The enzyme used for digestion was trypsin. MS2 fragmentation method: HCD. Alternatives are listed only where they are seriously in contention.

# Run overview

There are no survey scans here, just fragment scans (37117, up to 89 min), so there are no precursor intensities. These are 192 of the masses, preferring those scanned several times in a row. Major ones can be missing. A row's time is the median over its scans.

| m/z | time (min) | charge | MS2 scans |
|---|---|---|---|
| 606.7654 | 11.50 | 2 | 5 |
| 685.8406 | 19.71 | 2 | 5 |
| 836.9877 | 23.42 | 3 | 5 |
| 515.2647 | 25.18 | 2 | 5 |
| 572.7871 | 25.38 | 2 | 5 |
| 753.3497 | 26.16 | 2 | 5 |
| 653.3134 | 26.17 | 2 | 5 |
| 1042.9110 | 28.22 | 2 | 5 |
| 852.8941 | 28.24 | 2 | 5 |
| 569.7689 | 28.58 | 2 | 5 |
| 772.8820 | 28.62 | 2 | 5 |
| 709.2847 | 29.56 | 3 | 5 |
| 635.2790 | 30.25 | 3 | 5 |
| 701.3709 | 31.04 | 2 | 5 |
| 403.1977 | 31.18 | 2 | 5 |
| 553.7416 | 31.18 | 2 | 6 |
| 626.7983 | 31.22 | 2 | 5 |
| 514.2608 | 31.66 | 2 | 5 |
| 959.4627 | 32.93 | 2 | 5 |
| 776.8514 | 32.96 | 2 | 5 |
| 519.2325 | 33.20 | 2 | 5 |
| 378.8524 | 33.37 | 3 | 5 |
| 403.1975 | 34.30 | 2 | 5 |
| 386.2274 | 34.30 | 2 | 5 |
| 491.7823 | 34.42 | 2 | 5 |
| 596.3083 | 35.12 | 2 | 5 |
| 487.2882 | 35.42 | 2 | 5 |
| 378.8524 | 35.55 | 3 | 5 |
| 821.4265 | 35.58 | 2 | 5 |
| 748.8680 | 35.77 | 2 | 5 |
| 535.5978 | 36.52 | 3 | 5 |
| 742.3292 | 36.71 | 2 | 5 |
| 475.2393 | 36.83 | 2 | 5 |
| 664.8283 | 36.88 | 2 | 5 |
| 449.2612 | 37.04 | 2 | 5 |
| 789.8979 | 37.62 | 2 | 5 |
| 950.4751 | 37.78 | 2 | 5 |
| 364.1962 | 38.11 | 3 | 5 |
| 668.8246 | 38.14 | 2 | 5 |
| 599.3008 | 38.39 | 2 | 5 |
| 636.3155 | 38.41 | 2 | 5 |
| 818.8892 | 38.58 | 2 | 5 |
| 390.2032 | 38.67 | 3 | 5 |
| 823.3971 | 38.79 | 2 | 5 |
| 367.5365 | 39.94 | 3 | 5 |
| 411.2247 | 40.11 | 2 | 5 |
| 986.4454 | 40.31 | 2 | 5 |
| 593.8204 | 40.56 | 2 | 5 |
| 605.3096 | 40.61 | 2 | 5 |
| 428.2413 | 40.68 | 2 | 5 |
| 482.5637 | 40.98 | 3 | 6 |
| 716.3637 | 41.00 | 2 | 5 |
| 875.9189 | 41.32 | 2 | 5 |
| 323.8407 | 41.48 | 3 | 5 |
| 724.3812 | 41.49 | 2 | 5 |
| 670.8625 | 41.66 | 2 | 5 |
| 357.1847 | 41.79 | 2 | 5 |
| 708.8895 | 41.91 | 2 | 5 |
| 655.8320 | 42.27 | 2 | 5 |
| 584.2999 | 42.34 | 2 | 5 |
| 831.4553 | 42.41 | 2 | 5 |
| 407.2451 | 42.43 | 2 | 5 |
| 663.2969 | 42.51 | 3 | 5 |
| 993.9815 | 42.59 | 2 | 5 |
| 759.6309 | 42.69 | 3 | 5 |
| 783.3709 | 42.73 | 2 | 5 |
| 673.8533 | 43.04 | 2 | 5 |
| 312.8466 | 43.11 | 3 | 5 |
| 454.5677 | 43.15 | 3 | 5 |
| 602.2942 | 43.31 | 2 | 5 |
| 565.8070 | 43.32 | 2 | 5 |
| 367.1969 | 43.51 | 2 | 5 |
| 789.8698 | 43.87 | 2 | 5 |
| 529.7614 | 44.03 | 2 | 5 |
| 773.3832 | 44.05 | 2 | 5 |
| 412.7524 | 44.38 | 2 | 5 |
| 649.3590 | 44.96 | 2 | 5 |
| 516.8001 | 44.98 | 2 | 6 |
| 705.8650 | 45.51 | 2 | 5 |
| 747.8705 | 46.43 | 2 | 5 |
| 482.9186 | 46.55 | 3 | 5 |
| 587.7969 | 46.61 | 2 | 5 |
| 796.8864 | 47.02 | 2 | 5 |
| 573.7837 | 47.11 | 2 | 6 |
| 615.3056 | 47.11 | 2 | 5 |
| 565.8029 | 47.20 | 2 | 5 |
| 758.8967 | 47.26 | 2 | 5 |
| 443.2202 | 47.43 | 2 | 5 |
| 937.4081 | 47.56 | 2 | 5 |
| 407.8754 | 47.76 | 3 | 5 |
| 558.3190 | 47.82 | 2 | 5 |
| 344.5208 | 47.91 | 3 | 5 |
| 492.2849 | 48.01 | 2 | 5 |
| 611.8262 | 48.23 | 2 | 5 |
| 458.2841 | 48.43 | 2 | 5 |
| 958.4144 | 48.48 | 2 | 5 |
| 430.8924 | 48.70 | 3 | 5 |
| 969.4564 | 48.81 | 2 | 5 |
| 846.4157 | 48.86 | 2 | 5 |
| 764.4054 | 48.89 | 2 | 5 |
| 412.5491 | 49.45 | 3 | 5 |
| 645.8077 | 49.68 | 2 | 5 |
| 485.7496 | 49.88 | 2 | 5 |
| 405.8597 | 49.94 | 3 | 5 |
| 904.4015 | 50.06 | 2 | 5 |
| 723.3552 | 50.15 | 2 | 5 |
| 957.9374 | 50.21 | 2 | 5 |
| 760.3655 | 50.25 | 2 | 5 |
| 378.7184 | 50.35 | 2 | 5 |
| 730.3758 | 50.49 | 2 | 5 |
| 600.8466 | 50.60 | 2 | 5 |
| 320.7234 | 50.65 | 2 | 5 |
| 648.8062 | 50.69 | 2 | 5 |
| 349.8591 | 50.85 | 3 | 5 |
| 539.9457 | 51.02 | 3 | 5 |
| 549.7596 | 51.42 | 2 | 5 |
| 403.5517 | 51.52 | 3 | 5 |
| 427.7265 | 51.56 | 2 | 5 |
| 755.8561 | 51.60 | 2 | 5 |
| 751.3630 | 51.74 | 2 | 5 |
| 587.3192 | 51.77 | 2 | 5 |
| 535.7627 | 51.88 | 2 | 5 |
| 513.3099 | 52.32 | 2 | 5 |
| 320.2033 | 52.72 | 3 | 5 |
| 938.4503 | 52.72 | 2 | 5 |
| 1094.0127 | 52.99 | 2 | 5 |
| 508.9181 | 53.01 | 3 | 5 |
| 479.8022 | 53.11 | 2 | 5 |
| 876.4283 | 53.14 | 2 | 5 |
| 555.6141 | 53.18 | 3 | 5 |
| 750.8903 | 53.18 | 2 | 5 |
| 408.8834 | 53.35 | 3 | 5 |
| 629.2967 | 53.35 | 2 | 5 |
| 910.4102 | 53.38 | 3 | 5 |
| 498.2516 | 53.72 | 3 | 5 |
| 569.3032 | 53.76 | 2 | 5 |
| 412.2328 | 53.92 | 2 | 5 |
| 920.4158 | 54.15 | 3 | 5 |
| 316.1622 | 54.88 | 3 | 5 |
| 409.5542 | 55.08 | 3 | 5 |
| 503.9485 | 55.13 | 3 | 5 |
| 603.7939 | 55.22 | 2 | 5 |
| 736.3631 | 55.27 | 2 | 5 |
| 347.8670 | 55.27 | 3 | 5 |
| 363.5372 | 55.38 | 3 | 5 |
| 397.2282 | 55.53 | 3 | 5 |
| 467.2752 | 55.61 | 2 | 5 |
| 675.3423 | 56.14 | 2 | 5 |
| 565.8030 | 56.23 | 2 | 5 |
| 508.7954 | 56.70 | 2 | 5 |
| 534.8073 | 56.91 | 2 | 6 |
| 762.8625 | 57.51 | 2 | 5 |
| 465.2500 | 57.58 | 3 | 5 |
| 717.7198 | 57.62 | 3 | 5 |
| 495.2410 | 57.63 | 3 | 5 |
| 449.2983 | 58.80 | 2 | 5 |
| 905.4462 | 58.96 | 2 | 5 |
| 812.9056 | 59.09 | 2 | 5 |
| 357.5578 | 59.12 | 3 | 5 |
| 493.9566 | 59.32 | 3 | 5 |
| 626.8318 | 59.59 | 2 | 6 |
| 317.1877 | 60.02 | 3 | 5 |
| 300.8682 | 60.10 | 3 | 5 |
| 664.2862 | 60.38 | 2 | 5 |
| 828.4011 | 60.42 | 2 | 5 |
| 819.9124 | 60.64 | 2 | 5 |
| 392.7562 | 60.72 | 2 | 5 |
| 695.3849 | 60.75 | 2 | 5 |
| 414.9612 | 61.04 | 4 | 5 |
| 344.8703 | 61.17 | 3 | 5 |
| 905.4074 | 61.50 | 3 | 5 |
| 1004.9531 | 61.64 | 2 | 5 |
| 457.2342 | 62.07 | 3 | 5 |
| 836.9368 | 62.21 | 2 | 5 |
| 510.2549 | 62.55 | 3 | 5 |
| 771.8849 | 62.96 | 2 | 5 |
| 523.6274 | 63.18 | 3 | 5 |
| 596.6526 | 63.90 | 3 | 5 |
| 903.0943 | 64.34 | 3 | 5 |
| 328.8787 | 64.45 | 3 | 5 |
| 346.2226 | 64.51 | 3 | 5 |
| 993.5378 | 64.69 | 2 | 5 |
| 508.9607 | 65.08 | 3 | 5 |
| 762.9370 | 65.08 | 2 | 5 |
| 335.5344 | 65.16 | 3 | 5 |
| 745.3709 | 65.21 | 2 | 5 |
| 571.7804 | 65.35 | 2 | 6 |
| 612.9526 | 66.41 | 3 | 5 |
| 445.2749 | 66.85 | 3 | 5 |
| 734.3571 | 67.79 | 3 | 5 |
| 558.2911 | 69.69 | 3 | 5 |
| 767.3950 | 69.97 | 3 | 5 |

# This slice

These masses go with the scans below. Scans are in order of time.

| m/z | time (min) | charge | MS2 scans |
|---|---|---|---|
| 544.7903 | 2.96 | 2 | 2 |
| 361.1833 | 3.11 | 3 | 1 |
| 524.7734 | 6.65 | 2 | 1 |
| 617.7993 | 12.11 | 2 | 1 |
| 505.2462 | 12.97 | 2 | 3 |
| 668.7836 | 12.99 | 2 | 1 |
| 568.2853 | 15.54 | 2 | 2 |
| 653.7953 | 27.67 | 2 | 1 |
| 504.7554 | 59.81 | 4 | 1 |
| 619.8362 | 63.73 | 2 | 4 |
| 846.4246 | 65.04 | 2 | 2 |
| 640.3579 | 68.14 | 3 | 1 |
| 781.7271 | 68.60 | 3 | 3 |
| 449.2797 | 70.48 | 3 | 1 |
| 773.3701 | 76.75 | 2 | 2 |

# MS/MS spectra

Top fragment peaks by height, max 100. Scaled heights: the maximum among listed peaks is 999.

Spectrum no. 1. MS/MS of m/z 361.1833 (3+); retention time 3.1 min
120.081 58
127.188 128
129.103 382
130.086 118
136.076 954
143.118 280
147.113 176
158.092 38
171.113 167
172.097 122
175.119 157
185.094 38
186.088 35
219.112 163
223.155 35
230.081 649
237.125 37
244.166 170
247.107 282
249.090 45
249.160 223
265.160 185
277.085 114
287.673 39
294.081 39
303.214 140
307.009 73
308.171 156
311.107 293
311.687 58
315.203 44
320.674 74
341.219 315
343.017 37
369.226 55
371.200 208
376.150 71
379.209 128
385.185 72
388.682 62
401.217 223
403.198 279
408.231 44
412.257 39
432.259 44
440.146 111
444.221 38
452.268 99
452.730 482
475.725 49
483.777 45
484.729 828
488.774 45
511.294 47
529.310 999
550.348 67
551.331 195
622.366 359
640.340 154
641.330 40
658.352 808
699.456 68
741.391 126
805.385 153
Peak assignments: 129.103 [y1-H2O], 130.086 [y1-NH3], 136.076 [Y immonium], 147.113 [y1], 249.090 [int. M(ox)E-CO], 249.160 [a2], 265.160 [y4++], 277.085 [int. M(ox)E], 303.214 [y2], 311.107 [int. YM(ox)], 320.674 [y5-H2O++], 371.200 [y6-CH4SO++], 403.198 [y6++], 432.259 [y3], 440.146 [int. YM(ox)E], 452.730 [y7-CH4SO++], 475.725 [y7-H2O++], 484.729 [y7++], 511.294 [y4-H2O], 529.310 [y4], 640.340 [y5-H2O], 641.330 [y5-NH3], 658.352 [y5], 741.391 [y6-CH4SO], 805.385 [y6]
Candidates: {"IYM(ox)EPERK": 0.99}

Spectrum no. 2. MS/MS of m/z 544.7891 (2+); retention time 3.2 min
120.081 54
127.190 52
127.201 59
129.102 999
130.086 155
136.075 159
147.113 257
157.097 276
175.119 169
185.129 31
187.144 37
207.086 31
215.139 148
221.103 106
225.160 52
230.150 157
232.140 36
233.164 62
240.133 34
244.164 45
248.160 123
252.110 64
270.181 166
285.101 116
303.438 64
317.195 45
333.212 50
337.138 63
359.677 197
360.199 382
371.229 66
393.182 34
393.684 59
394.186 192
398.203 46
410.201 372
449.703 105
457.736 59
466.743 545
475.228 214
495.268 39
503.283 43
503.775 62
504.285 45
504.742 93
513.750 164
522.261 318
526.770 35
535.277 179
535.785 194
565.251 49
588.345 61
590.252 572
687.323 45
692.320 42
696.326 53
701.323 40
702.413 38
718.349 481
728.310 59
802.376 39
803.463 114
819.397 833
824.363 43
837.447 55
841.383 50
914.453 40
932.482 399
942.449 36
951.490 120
Peak assignments: 129.102 [a2], 157.097 [b2], 175.119 [y1], 187.144 [int. LT-CO], 215.139 [int. LT], 230.150 [int. TK], 232.140 [y2], 270.181 [b3], 359.677 [y6++], 360.199 [y3], 371.229 [b4], 410.201 [y7++], 457.736 [b9++], 466.743 [y8++], 475.228 [y4], 535.785 [parent-H2O++], 590.252 [y5], 701.323 [y6-NH3], 718.349 [y6], 802.376 [y7-NH3], 819.397 [y7], 914.453 [b9], 932.482 [y8]
Candidates: {"GVLTKDDQGR": 0.99}

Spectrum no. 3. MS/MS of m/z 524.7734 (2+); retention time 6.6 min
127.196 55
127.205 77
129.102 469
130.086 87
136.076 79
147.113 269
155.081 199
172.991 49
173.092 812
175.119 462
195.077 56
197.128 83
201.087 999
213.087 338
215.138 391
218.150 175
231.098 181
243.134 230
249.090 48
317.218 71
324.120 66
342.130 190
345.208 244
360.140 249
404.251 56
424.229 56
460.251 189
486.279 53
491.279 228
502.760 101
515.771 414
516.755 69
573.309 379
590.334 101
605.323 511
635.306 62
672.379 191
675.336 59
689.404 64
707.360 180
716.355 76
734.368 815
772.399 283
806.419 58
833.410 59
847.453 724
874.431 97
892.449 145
Peak assignments: 129.102 [y1-H2O], 130.086 [y1-NH3], 147.113 [y1], 173.092 [a2], 201.087 [b2], 215.138 [int. EI-CO], 218.150 [y2], 243.134 [int. EI], 317.218 [y3], 404.251 [y4], 424.229 [y8++], 491.279 [y5], 605.323 [y6], 716.355 [y7-H2O], 734.368 [y7], 847.453 [y8]
Candidates: {"AEIENSSVAK isolated at M+1": 0.99}

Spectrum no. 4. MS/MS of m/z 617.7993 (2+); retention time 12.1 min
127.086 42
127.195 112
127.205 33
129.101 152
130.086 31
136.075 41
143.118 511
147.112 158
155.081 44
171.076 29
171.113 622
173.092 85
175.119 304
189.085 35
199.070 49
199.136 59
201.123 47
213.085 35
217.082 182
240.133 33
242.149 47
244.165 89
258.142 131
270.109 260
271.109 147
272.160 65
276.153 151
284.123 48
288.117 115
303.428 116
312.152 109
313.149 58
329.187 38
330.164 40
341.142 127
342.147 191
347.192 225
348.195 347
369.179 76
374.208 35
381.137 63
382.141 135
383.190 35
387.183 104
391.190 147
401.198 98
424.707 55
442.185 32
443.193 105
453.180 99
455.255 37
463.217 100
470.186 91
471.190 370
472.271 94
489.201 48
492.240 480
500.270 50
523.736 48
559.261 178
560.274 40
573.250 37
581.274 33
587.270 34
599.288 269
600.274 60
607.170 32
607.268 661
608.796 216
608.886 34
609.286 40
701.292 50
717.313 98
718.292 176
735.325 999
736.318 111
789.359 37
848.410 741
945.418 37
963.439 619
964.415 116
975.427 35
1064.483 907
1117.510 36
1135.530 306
Peak assignments: 143.118 [a2], 155.081 [int. AT-H2O], 171.076 [int. TS-H2O], 171.113 [b2], 173.092 [int. AT], 175.119 [y1], 189.085 [int. TS], 199.070 [int. TD-H2O], 217.082 [int. TD], 242.149 [int. LQ], 244.165 [a3], 270.109 [int. ATD-H2O], 272.160 [b3], 288.117 [int. ATD], 312.152 [int. TDL-H2O], 330.164 [int. TDL], 369.179 [b4-H2O], 387.183 [b4], 391.190 [y3], 424.707 [y7++], 492.240 [y4], 500.270 [b5], 523.736 [y9-H2O++], 559.261 [y10-H2O++], 607.268 [y5], 608.796 [parent-H2O++], 609.286 [parent-NH3++], 717.313 [y6-H2O], 735.325 [y6], 848.410 [y7], 945.418 [y8-H2O], 963.439 [y8], 1064.483 [y9], 1117.510 [y10-H2O], 1135.530 [y10]
Candidates: {"VATDLQDTSER": 0.99}

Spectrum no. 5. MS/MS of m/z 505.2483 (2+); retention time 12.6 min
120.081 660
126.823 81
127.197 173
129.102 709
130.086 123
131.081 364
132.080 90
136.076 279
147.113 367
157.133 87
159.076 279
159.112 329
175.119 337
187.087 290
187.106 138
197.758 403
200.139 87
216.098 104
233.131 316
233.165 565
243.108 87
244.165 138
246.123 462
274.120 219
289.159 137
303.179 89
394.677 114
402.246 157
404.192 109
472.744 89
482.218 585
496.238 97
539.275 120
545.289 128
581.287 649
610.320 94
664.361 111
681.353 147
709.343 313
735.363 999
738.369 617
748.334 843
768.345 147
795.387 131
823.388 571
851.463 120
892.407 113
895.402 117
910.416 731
Peak assignments: 120.081 [F immonium], 159.112 [a2], 175.119 [y1], 187.106 [b2], 482.218 [y3], 496.238 [parent-H2O++], 581.287 [y4], 709.343 [y5], 823.388 [y6], 892.407 [y7-H2O], 910.416 [y7]
Candidates: {"VSNQVC(cam)FR": 0.98}

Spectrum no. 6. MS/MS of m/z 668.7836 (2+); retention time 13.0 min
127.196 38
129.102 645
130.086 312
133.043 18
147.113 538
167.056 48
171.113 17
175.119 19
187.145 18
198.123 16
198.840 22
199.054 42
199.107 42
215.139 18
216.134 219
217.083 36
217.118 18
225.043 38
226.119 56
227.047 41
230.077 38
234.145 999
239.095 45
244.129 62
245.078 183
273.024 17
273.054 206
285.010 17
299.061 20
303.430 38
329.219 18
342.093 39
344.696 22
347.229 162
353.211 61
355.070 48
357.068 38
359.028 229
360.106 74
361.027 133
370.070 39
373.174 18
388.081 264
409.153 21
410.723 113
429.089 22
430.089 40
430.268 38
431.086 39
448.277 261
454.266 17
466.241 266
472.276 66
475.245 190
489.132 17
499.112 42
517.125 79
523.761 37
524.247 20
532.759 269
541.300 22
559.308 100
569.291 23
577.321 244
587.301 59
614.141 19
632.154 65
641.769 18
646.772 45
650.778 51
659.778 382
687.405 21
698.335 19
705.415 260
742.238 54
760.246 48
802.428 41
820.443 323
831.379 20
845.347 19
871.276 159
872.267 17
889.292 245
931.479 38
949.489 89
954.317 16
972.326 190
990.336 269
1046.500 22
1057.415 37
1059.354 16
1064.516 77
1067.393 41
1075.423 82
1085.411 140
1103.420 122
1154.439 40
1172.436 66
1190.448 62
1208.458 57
Peak assignments: 129.102 [y1-H2O], 130.086 [y1-NH3], 147.113 [y1], 187.145 [int. TL-CO], 215.139 [int. TL], 216.134 [y2-H2O], 217.083 [int. ED-CO], 217.118 [y2-NH3], 234.145 [y2], 244.129 [int. DK], 245.078 [int. ED], 273.054 [b2], 329.219 [y3-H2O], 342.093 [int. DED-H2O], 344.696 [y6-NH3++], 347.229 [y3], 353.211 [y6++], 360.106 [int. DED], 370.070 [b3-H2O], 373.174 [int. EDK], 388.081 [b3], 410.723 [y7++], 430.268 [y4-H2O], 448.277 [y4], 466.241 [y8-H2O++], 472.276 [int. KETL], 475.245 [y8++], 489.132 [a4], 499.112 [b4-H2O], 517.125 [b4], 524.247 [y9-NH3++], 532.759 [y9++], 559.308 [y5-H2O], 577.321 [y5], 614.141 [b5-H2O], 632.154 [b5], 659.778 [parent-H2O++], 687.405 [y6-H2O], 705.415 [y6], 742.238 [b6-H2O], 760.246 [b6], 802.428 [y7-H2O], 820.443 [y7], 871.276 [b7-H2O], 872.267 [b7-NH3], 889.292 [b7], 931.479 [y8-H2O], 949.489 [y8], 972.326 [b8-H2O], 990.336 [b8], 1046.500 [y9-H2O], 1064.516 [y9], 1075.423 [a9], 1085.411 [b9-H2O], 1103.420 [b9], 1172.436 [b10-H2O], 1190.448 [b10]
Candidates: {"C(pyrocam)EDEDKETLSK": 0.75}

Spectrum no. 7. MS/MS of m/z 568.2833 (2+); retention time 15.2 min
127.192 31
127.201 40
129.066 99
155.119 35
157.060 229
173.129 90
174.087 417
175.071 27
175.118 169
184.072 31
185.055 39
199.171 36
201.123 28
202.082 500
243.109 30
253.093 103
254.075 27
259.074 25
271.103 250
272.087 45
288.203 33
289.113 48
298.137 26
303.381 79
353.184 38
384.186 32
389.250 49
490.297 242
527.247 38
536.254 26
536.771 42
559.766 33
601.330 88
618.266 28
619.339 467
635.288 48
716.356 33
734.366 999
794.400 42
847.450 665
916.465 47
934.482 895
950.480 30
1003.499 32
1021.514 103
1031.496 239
Peak assignments: 157.060 [int. SS-H2O], 173.129 [int. SL-CO], 174.087 [a2], 175.071 [int. SS], 175.118 [y1], 184.072 [b2-H2O], 185.055 [b2-NH3], 201.123 [int. SL], 202.082 [b2], 271.103 [b3-H2O], 272.087 [b3-NH3], 288.203 [y2], 289.113 [b3], 384.186 [b4-H2O], 389.250 [y3], 490.297 [y4], 559.766 [parent-NH3++], 601.330 [y5-H2O], 619.339 [y5], 716.356 [y6-H2O], 734.366 [y6], 847.450 [y7], 916.465 [y8-H2O], 934.482 [y8], 1003.499 [y9-H2O], 1021.514 [y9]
Candidates: {"NSSLDETTIR": 0.99}

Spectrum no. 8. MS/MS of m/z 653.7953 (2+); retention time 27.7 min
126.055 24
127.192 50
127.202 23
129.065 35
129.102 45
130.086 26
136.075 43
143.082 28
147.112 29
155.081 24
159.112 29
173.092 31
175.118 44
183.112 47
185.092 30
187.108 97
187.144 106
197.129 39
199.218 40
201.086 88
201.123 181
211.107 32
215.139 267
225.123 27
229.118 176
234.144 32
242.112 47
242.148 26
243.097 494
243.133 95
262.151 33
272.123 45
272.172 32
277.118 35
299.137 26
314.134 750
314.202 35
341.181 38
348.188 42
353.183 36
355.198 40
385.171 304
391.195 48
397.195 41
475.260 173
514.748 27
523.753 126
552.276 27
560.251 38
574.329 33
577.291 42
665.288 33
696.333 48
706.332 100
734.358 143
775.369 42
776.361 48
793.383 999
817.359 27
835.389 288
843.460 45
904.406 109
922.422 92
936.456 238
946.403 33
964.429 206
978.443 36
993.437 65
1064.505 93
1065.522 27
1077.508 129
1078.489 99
Peak assignments: 129.102 [y1-H2O], 130.086 [y1-NH3], 143.082 [int. AA], 147.112 [y1], 155.081 [int. PG], 173.092 [int. EA-CO], 201.086 [int. EA], 234.144 [y2], 242.112 [int. PGS], 243.097 [b2], 272.123 [int. EAA], 299.137 [int. PGSG], 314.134 [b3], 348.188 [y3], 385.171 [b4], 397.195 [y8++], 523.753 [y11-H2O++], 552.276 [y5], 696.333 [y7], 775.369 [y8-H2O], 776.361 [y8-NH3], 793.383 [y8], 904.406 [y9-H2O], 922.422 [y9], 1064.505 [y11]
Candidates: {"(ac)-AEAAEPGSGFNSK": 0.90}
Looks chimeric with: EVIEEESVESR, charge 2, m/z 653.31; its peaks: 175.118 [y1], 229.118 [b2], 262.151 [y2], 391.195 [y3], 577.291 [y5], 706.332 [y6], 1077.508 [y9]

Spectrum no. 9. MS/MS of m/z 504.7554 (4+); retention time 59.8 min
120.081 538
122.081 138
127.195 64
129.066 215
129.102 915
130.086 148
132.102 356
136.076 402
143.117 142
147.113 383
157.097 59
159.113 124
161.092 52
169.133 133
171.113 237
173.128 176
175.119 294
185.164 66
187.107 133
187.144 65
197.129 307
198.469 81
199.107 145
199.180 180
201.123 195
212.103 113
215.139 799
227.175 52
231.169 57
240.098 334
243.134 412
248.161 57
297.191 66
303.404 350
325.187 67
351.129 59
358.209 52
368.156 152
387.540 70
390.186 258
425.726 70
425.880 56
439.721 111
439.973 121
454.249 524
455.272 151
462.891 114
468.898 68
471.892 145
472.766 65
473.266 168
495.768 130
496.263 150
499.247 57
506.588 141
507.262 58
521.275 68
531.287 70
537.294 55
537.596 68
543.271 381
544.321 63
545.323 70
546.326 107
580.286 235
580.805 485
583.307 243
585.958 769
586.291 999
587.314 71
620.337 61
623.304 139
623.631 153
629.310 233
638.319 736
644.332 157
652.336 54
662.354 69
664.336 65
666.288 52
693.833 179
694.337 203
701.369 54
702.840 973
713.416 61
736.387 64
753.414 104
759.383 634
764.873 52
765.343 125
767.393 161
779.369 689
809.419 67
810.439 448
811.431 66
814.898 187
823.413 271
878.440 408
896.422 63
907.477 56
Peak assignments: no ion series assigned
Candidates: no reliable match

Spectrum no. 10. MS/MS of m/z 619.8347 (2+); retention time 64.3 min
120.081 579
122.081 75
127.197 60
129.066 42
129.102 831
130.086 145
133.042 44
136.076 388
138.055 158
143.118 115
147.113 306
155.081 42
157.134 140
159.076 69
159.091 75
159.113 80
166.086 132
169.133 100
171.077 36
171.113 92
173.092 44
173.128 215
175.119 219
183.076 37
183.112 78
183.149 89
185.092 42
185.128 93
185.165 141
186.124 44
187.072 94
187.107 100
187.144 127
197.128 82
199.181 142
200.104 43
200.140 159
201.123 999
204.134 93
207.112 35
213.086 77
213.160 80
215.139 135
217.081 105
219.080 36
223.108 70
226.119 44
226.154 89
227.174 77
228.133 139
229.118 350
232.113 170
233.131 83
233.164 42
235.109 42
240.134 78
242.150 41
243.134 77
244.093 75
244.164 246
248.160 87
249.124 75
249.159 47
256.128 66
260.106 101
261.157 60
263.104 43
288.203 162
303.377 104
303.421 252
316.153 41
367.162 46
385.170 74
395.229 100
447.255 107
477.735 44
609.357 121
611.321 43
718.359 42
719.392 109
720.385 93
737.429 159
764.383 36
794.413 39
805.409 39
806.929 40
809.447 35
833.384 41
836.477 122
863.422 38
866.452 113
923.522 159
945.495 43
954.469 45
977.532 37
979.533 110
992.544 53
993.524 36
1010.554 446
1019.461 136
Peak assignments: 120.081 [F immonium], 129.102 [y1-H2O], 130.086 [y1-NH3], 147.113 [y1], 201.123 [a2], 229.118 [b2], 248.160 [y2], 316.153 [b3], 385.170 [b4-H2O], 395.229 [y3], 609.357 [y5], 611.321 [parent-NH3++], 720.385 [y6-NH3], 737.429 [y6], 836.477 [y7], 923.522 [y8], 992.544 [y9-H2O], 993.524 [y9-NH3], 1010.554 [y9]
Candidates: {"DLSSVQTLFTK": 0.99}

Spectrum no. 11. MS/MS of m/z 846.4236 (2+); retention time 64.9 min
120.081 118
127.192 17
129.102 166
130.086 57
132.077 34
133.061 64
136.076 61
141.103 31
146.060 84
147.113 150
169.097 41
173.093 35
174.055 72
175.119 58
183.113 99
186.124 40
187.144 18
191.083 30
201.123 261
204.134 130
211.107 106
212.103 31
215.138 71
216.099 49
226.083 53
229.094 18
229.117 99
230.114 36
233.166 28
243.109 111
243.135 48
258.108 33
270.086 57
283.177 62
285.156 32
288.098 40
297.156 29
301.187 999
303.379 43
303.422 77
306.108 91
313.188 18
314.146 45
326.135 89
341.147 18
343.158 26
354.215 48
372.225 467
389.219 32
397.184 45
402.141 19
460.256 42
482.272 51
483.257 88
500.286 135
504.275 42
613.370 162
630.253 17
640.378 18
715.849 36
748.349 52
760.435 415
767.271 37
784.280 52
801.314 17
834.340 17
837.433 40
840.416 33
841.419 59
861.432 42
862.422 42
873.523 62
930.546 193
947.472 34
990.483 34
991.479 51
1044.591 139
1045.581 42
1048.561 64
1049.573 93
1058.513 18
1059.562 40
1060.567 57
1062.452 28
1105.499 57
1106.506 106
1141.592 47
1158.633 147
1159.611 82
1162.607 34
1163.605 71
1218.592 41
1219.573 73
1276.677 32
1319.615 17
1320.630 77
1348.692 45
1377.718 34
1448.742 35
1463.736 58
Peak assignments: 120.081 [F immonium], 129.102 [y1-H2O], 130.086 [y1-NH3], 141.103 [int. AP-CO], 147.113 [y1], 169.097 [int. AP], 186.124 [y2-H2O], 201.123 [a2], 204.134 [y2], 211.107 [b2-H2O], 229.094 [int. NN], 229.117 [b2], 283.177 [y3-H2O], 285.156 [int. NGI], 297.156 [int. QAP], 301.187 [y3], 306.108 [int. DW(kyn)], 313.188 [int. LQA], 326.135 [b3-H2O], 354.215 [y4-H2O], 372.225 [y4], 389.219 [int. FLQ], 460.256 [int. FLQA], 483.257 [y5-NH3], 500.286 [y5], 613.370 [y6], 630.253 [b5-H2O], 760.435 [y7], 801.314 [b7-H2O], 837.433 [parent-H2O++], 873.523 [y8], 930.546 [y9], 1044.591 [y10], 1062.452 [b9-NH3], 1141.592 [y11-NH3], 1158.633 [y11], 1320.630 [b11], 1348.692 [y12], 1463.736 [y13]
Candidates: {"EVDW(kyn)NNGIFLQAPGK": 0.90}

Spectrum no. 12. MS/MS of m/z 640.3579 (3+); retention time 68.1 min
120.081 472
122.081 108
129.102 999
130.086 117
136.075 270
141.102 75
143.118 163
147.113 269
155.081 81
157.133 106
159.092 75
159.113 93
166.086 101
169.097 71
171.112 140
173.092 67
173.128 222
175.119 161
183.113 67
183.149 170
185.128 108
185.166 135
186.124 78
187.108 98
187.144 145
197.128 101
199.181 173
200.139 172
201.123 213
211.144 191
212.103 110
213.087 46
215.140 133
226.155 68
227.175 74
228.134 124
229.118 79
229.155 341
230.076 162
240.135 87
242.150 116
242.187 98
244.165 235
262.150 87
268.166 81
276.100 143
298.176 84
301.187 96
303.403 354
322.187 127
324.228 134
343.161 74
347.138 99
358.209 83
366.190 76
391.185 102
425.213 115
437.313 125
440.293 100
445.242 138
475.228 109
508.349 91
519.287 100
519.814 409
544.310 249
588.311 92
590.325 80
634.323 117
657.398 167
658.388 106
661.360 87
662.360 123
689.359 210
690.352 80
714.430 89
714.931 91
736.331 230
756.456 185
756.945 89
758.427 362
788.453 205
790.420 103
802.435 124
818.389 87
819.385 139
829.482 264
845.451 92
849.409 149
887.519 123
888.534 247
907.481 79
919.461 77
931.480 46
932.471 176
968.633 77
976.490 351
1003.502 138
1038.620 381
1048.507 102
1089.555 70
Peak assignments: 129.102 [y1-H2O], 130.086 [y1-NH3], 147.113 [y1], 226.155 [y2-H2O], 244.165 [y2], 358.209 [y3], 445.242 [y4], 544.310 [y5], 657.398 [y6], 662.360 [b7], 758.427 [y7], 790.420 [b9], 829.482 [y8], 919.461 [b10], 976.490 [b11], 1089.555 [b12]
Candidates: {"GTHPIGVGAEGIATIVSNPK isolated at M+1": 0.90}

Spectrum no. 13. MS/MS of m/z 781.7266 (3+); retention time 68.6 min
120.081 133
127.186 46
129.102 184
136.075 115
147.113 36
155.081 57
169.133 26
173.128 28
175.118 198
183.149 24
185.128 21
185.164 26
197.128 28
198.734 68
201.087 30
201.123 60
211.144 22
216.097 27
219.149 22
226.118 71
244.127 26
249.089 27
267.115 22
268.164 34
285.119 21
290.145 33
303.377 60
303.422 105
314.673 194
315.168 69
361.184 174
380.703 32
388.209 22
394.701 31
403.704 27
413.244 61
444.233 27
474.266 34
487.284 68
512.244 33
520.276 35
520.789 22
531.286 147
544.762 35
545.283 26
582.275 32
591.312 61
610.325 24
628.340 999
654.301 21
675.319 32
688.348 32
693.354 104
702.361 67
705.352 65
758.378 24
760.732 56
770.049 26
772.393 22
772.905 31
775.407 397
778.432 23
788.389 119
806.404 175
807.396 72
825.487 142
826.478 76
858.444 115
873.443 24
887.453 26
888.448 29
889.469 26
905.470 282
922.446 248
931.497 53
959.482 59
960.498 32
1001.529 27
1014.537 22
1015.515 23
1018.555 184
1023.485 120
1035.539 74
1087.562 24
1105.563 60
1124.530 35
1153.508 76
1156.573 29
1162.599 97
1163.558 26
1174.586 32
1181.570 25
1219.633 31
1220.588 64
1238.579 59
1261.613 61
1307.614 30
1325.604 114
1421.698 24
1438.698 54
Peak assignments: no ion series assigned
Candidates: unidentified

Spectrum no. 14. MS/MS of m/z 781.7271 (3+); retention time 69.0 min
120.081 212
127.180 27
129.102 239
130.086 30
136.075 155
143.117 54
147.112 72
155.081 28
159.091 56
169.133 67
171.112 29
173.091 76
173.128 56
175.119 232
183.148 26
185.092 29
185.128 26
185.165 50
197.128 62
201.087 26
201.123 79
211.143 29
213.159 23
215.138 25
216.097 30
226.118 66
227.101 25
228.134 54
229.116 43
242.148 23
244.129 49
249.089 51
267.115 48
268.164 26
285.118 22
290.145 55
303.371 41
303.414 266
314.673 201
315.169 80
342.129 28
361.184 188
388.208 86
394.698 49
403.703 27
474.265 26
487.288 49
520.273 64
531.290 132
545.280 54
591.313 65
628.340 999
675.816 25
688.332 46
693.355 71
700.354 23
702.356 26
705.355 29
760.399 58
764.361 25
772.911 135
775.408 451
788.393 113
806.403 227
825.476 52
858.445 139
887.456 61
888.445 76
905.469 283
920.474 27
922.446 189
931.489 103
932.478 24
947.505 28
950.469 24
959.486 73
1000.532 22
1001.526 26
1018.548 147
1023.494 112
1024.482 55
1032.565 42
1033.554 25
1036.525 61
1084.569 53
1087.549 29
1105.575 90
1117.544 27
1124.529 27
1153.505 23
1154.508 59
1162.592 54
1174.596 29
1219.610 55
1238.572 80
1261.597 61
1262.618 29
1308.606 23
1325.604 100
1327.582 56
Peak assignments: no ion series assigned
Candidates: no reliable match

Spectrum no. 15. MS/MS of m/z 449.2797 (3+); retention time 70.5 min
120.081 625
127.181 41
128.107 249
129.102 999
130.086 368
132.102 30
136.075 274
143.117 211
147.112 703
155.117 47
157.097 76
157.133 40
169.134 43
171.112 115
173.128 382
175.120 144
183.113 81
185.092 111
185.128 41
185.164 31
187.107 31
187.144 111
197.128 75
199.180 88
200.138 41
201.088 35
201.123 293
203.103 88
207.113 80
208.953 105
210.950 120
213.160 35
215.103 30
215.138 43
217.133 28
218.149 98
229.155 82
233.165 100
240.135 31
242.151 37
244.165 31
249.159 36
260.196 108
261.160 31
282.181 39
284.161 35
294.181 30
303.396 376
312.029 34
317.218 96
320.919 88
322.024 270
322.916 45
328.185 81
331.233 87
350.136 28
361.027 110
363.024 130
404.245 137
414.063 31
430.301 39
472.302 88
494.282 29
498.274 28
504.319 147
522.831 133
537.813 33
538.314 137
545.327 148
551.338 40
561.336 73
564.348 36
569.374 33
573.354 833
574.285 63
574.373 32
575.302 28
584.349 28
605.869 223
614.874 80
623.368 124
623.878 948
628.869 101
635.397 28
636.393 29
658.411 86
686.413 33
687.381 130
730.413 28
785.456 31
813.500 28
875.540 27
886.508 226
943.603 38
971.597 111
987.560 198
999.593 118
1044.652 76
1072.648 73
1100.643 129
Peak assignments: 120.081 [F immonium], 129.102 [y1-H2O], 130.086 [y1-NH3], 147.112 [y1], 173.128 [a2], 183.113 [b2-H2O], 201.123 [b2], 260.196 [y2], 284.161 [b3-H2O], 317.218 [y3], 472.302 [y8++], 522.831 [y9++], 561.336 [y5], 564.348 [y10-H2O++], 573.354 [y10++], 614.874 [y11-H2O++], 623.878 [y11++], 813.500 [y7-NH3], 943.603 [y8], 1044.652 [y9]
Candidates: {"VTTTIRLPFGIK": 0.99}

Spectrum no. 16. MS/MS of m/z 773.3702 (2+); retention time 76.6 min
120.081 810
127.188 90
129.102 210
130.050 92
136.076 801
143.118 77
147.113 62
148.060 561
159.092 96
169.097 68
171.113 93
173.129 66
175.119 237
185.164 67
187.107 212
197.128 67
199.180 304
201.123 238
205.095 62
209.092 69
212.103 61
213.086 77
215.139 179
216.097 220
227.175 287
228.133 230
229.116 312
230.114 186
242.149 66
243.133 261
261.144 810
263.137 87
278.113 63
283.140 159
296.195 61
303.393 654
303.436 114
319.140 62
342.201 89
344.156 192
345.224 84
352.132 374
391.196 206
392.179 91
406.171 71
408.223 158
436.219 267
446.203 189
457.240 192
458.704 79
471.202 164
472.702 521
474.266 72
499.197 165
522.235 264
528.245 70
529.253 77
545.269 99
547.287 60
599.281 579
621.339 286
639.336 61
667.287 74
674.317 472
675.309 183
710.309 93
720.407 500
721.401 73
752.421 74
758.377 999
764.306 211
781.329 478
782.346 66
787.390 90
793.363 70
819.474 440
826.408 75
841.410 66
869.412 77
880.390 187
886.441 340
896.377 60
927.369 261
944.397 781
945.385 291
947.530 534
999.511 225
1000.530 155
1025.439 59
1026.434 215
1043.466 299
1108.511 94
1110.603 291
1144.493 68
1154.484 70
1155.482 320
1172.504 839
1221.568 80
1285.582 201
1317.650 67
Peak assignments: 120.081 [F immonium], 130.050 [y1-H2O], 136.076 [Y immonium], 148.060 [y1], 205.095 [b2], 243.133 [y2-H2O], 261.144 [y2], 283.140 [int. PAN], 342.201 [int. VEL], 352.132 [b3], 392.179 [int. YVE], 446.203 [int. PANY], 471.202 [a4], 499.197 [b4], 545.269 [int. PANYV], 667.287 [b6], 674.317 [int. PANYVE], 764.306 [b7-NH3], 781.329 [b7], 880.390 [b8-CH4SO], 927.369 [b8-NH3], 944.397 [b8], 1025.439 [b9-H2O], 1026.434 [b9-NH3], 1043.466 [b9], 1108.511 [b10-CH4SO], 1154.484 [b10-H2O], 1155.482 [b10-NH3], 1172.504 [b10], 1285.582 [b11]
Candidates: {"FGM(ox)FPANYVELIE": 0.99}

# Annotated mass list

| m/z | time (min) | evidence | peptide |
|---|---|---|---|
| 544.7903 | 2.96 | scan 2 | GVLTKDDQGR |
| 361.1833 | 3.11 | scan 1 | IYM(ox)EPERK |
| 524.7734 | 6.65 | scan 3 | AEIENSSVAK isolated at M+1 |
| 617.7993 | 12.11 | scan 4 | VATDLQDTSER |
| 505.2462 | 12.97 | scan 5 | VSNQVC(cam)FR |
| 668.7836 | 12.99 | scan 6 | C(pyrocam)EDEDKETLSK (uncertain) |
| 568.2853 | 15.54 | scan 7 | NSSLDETTIR |
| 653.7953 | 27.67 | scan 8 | (ac)-AEAAEPGSGFNSK |
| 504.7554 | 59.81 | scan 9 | unassigned |
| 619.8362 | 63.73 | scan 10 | DLSSVQTLFTK |
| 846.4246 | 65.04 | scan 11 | EVDW(kyn)NNGIFLQAPGK |
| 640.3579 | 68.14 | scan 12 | GTHPIGVGAEGIATIVSNPK isolated at M+1 |
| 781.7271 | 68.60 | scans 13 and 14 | unassigned |
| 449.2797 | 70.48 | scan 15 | VTTTIRLPFGIK |
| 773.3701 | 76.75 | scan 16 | FGM(ox)FPANYVELIE |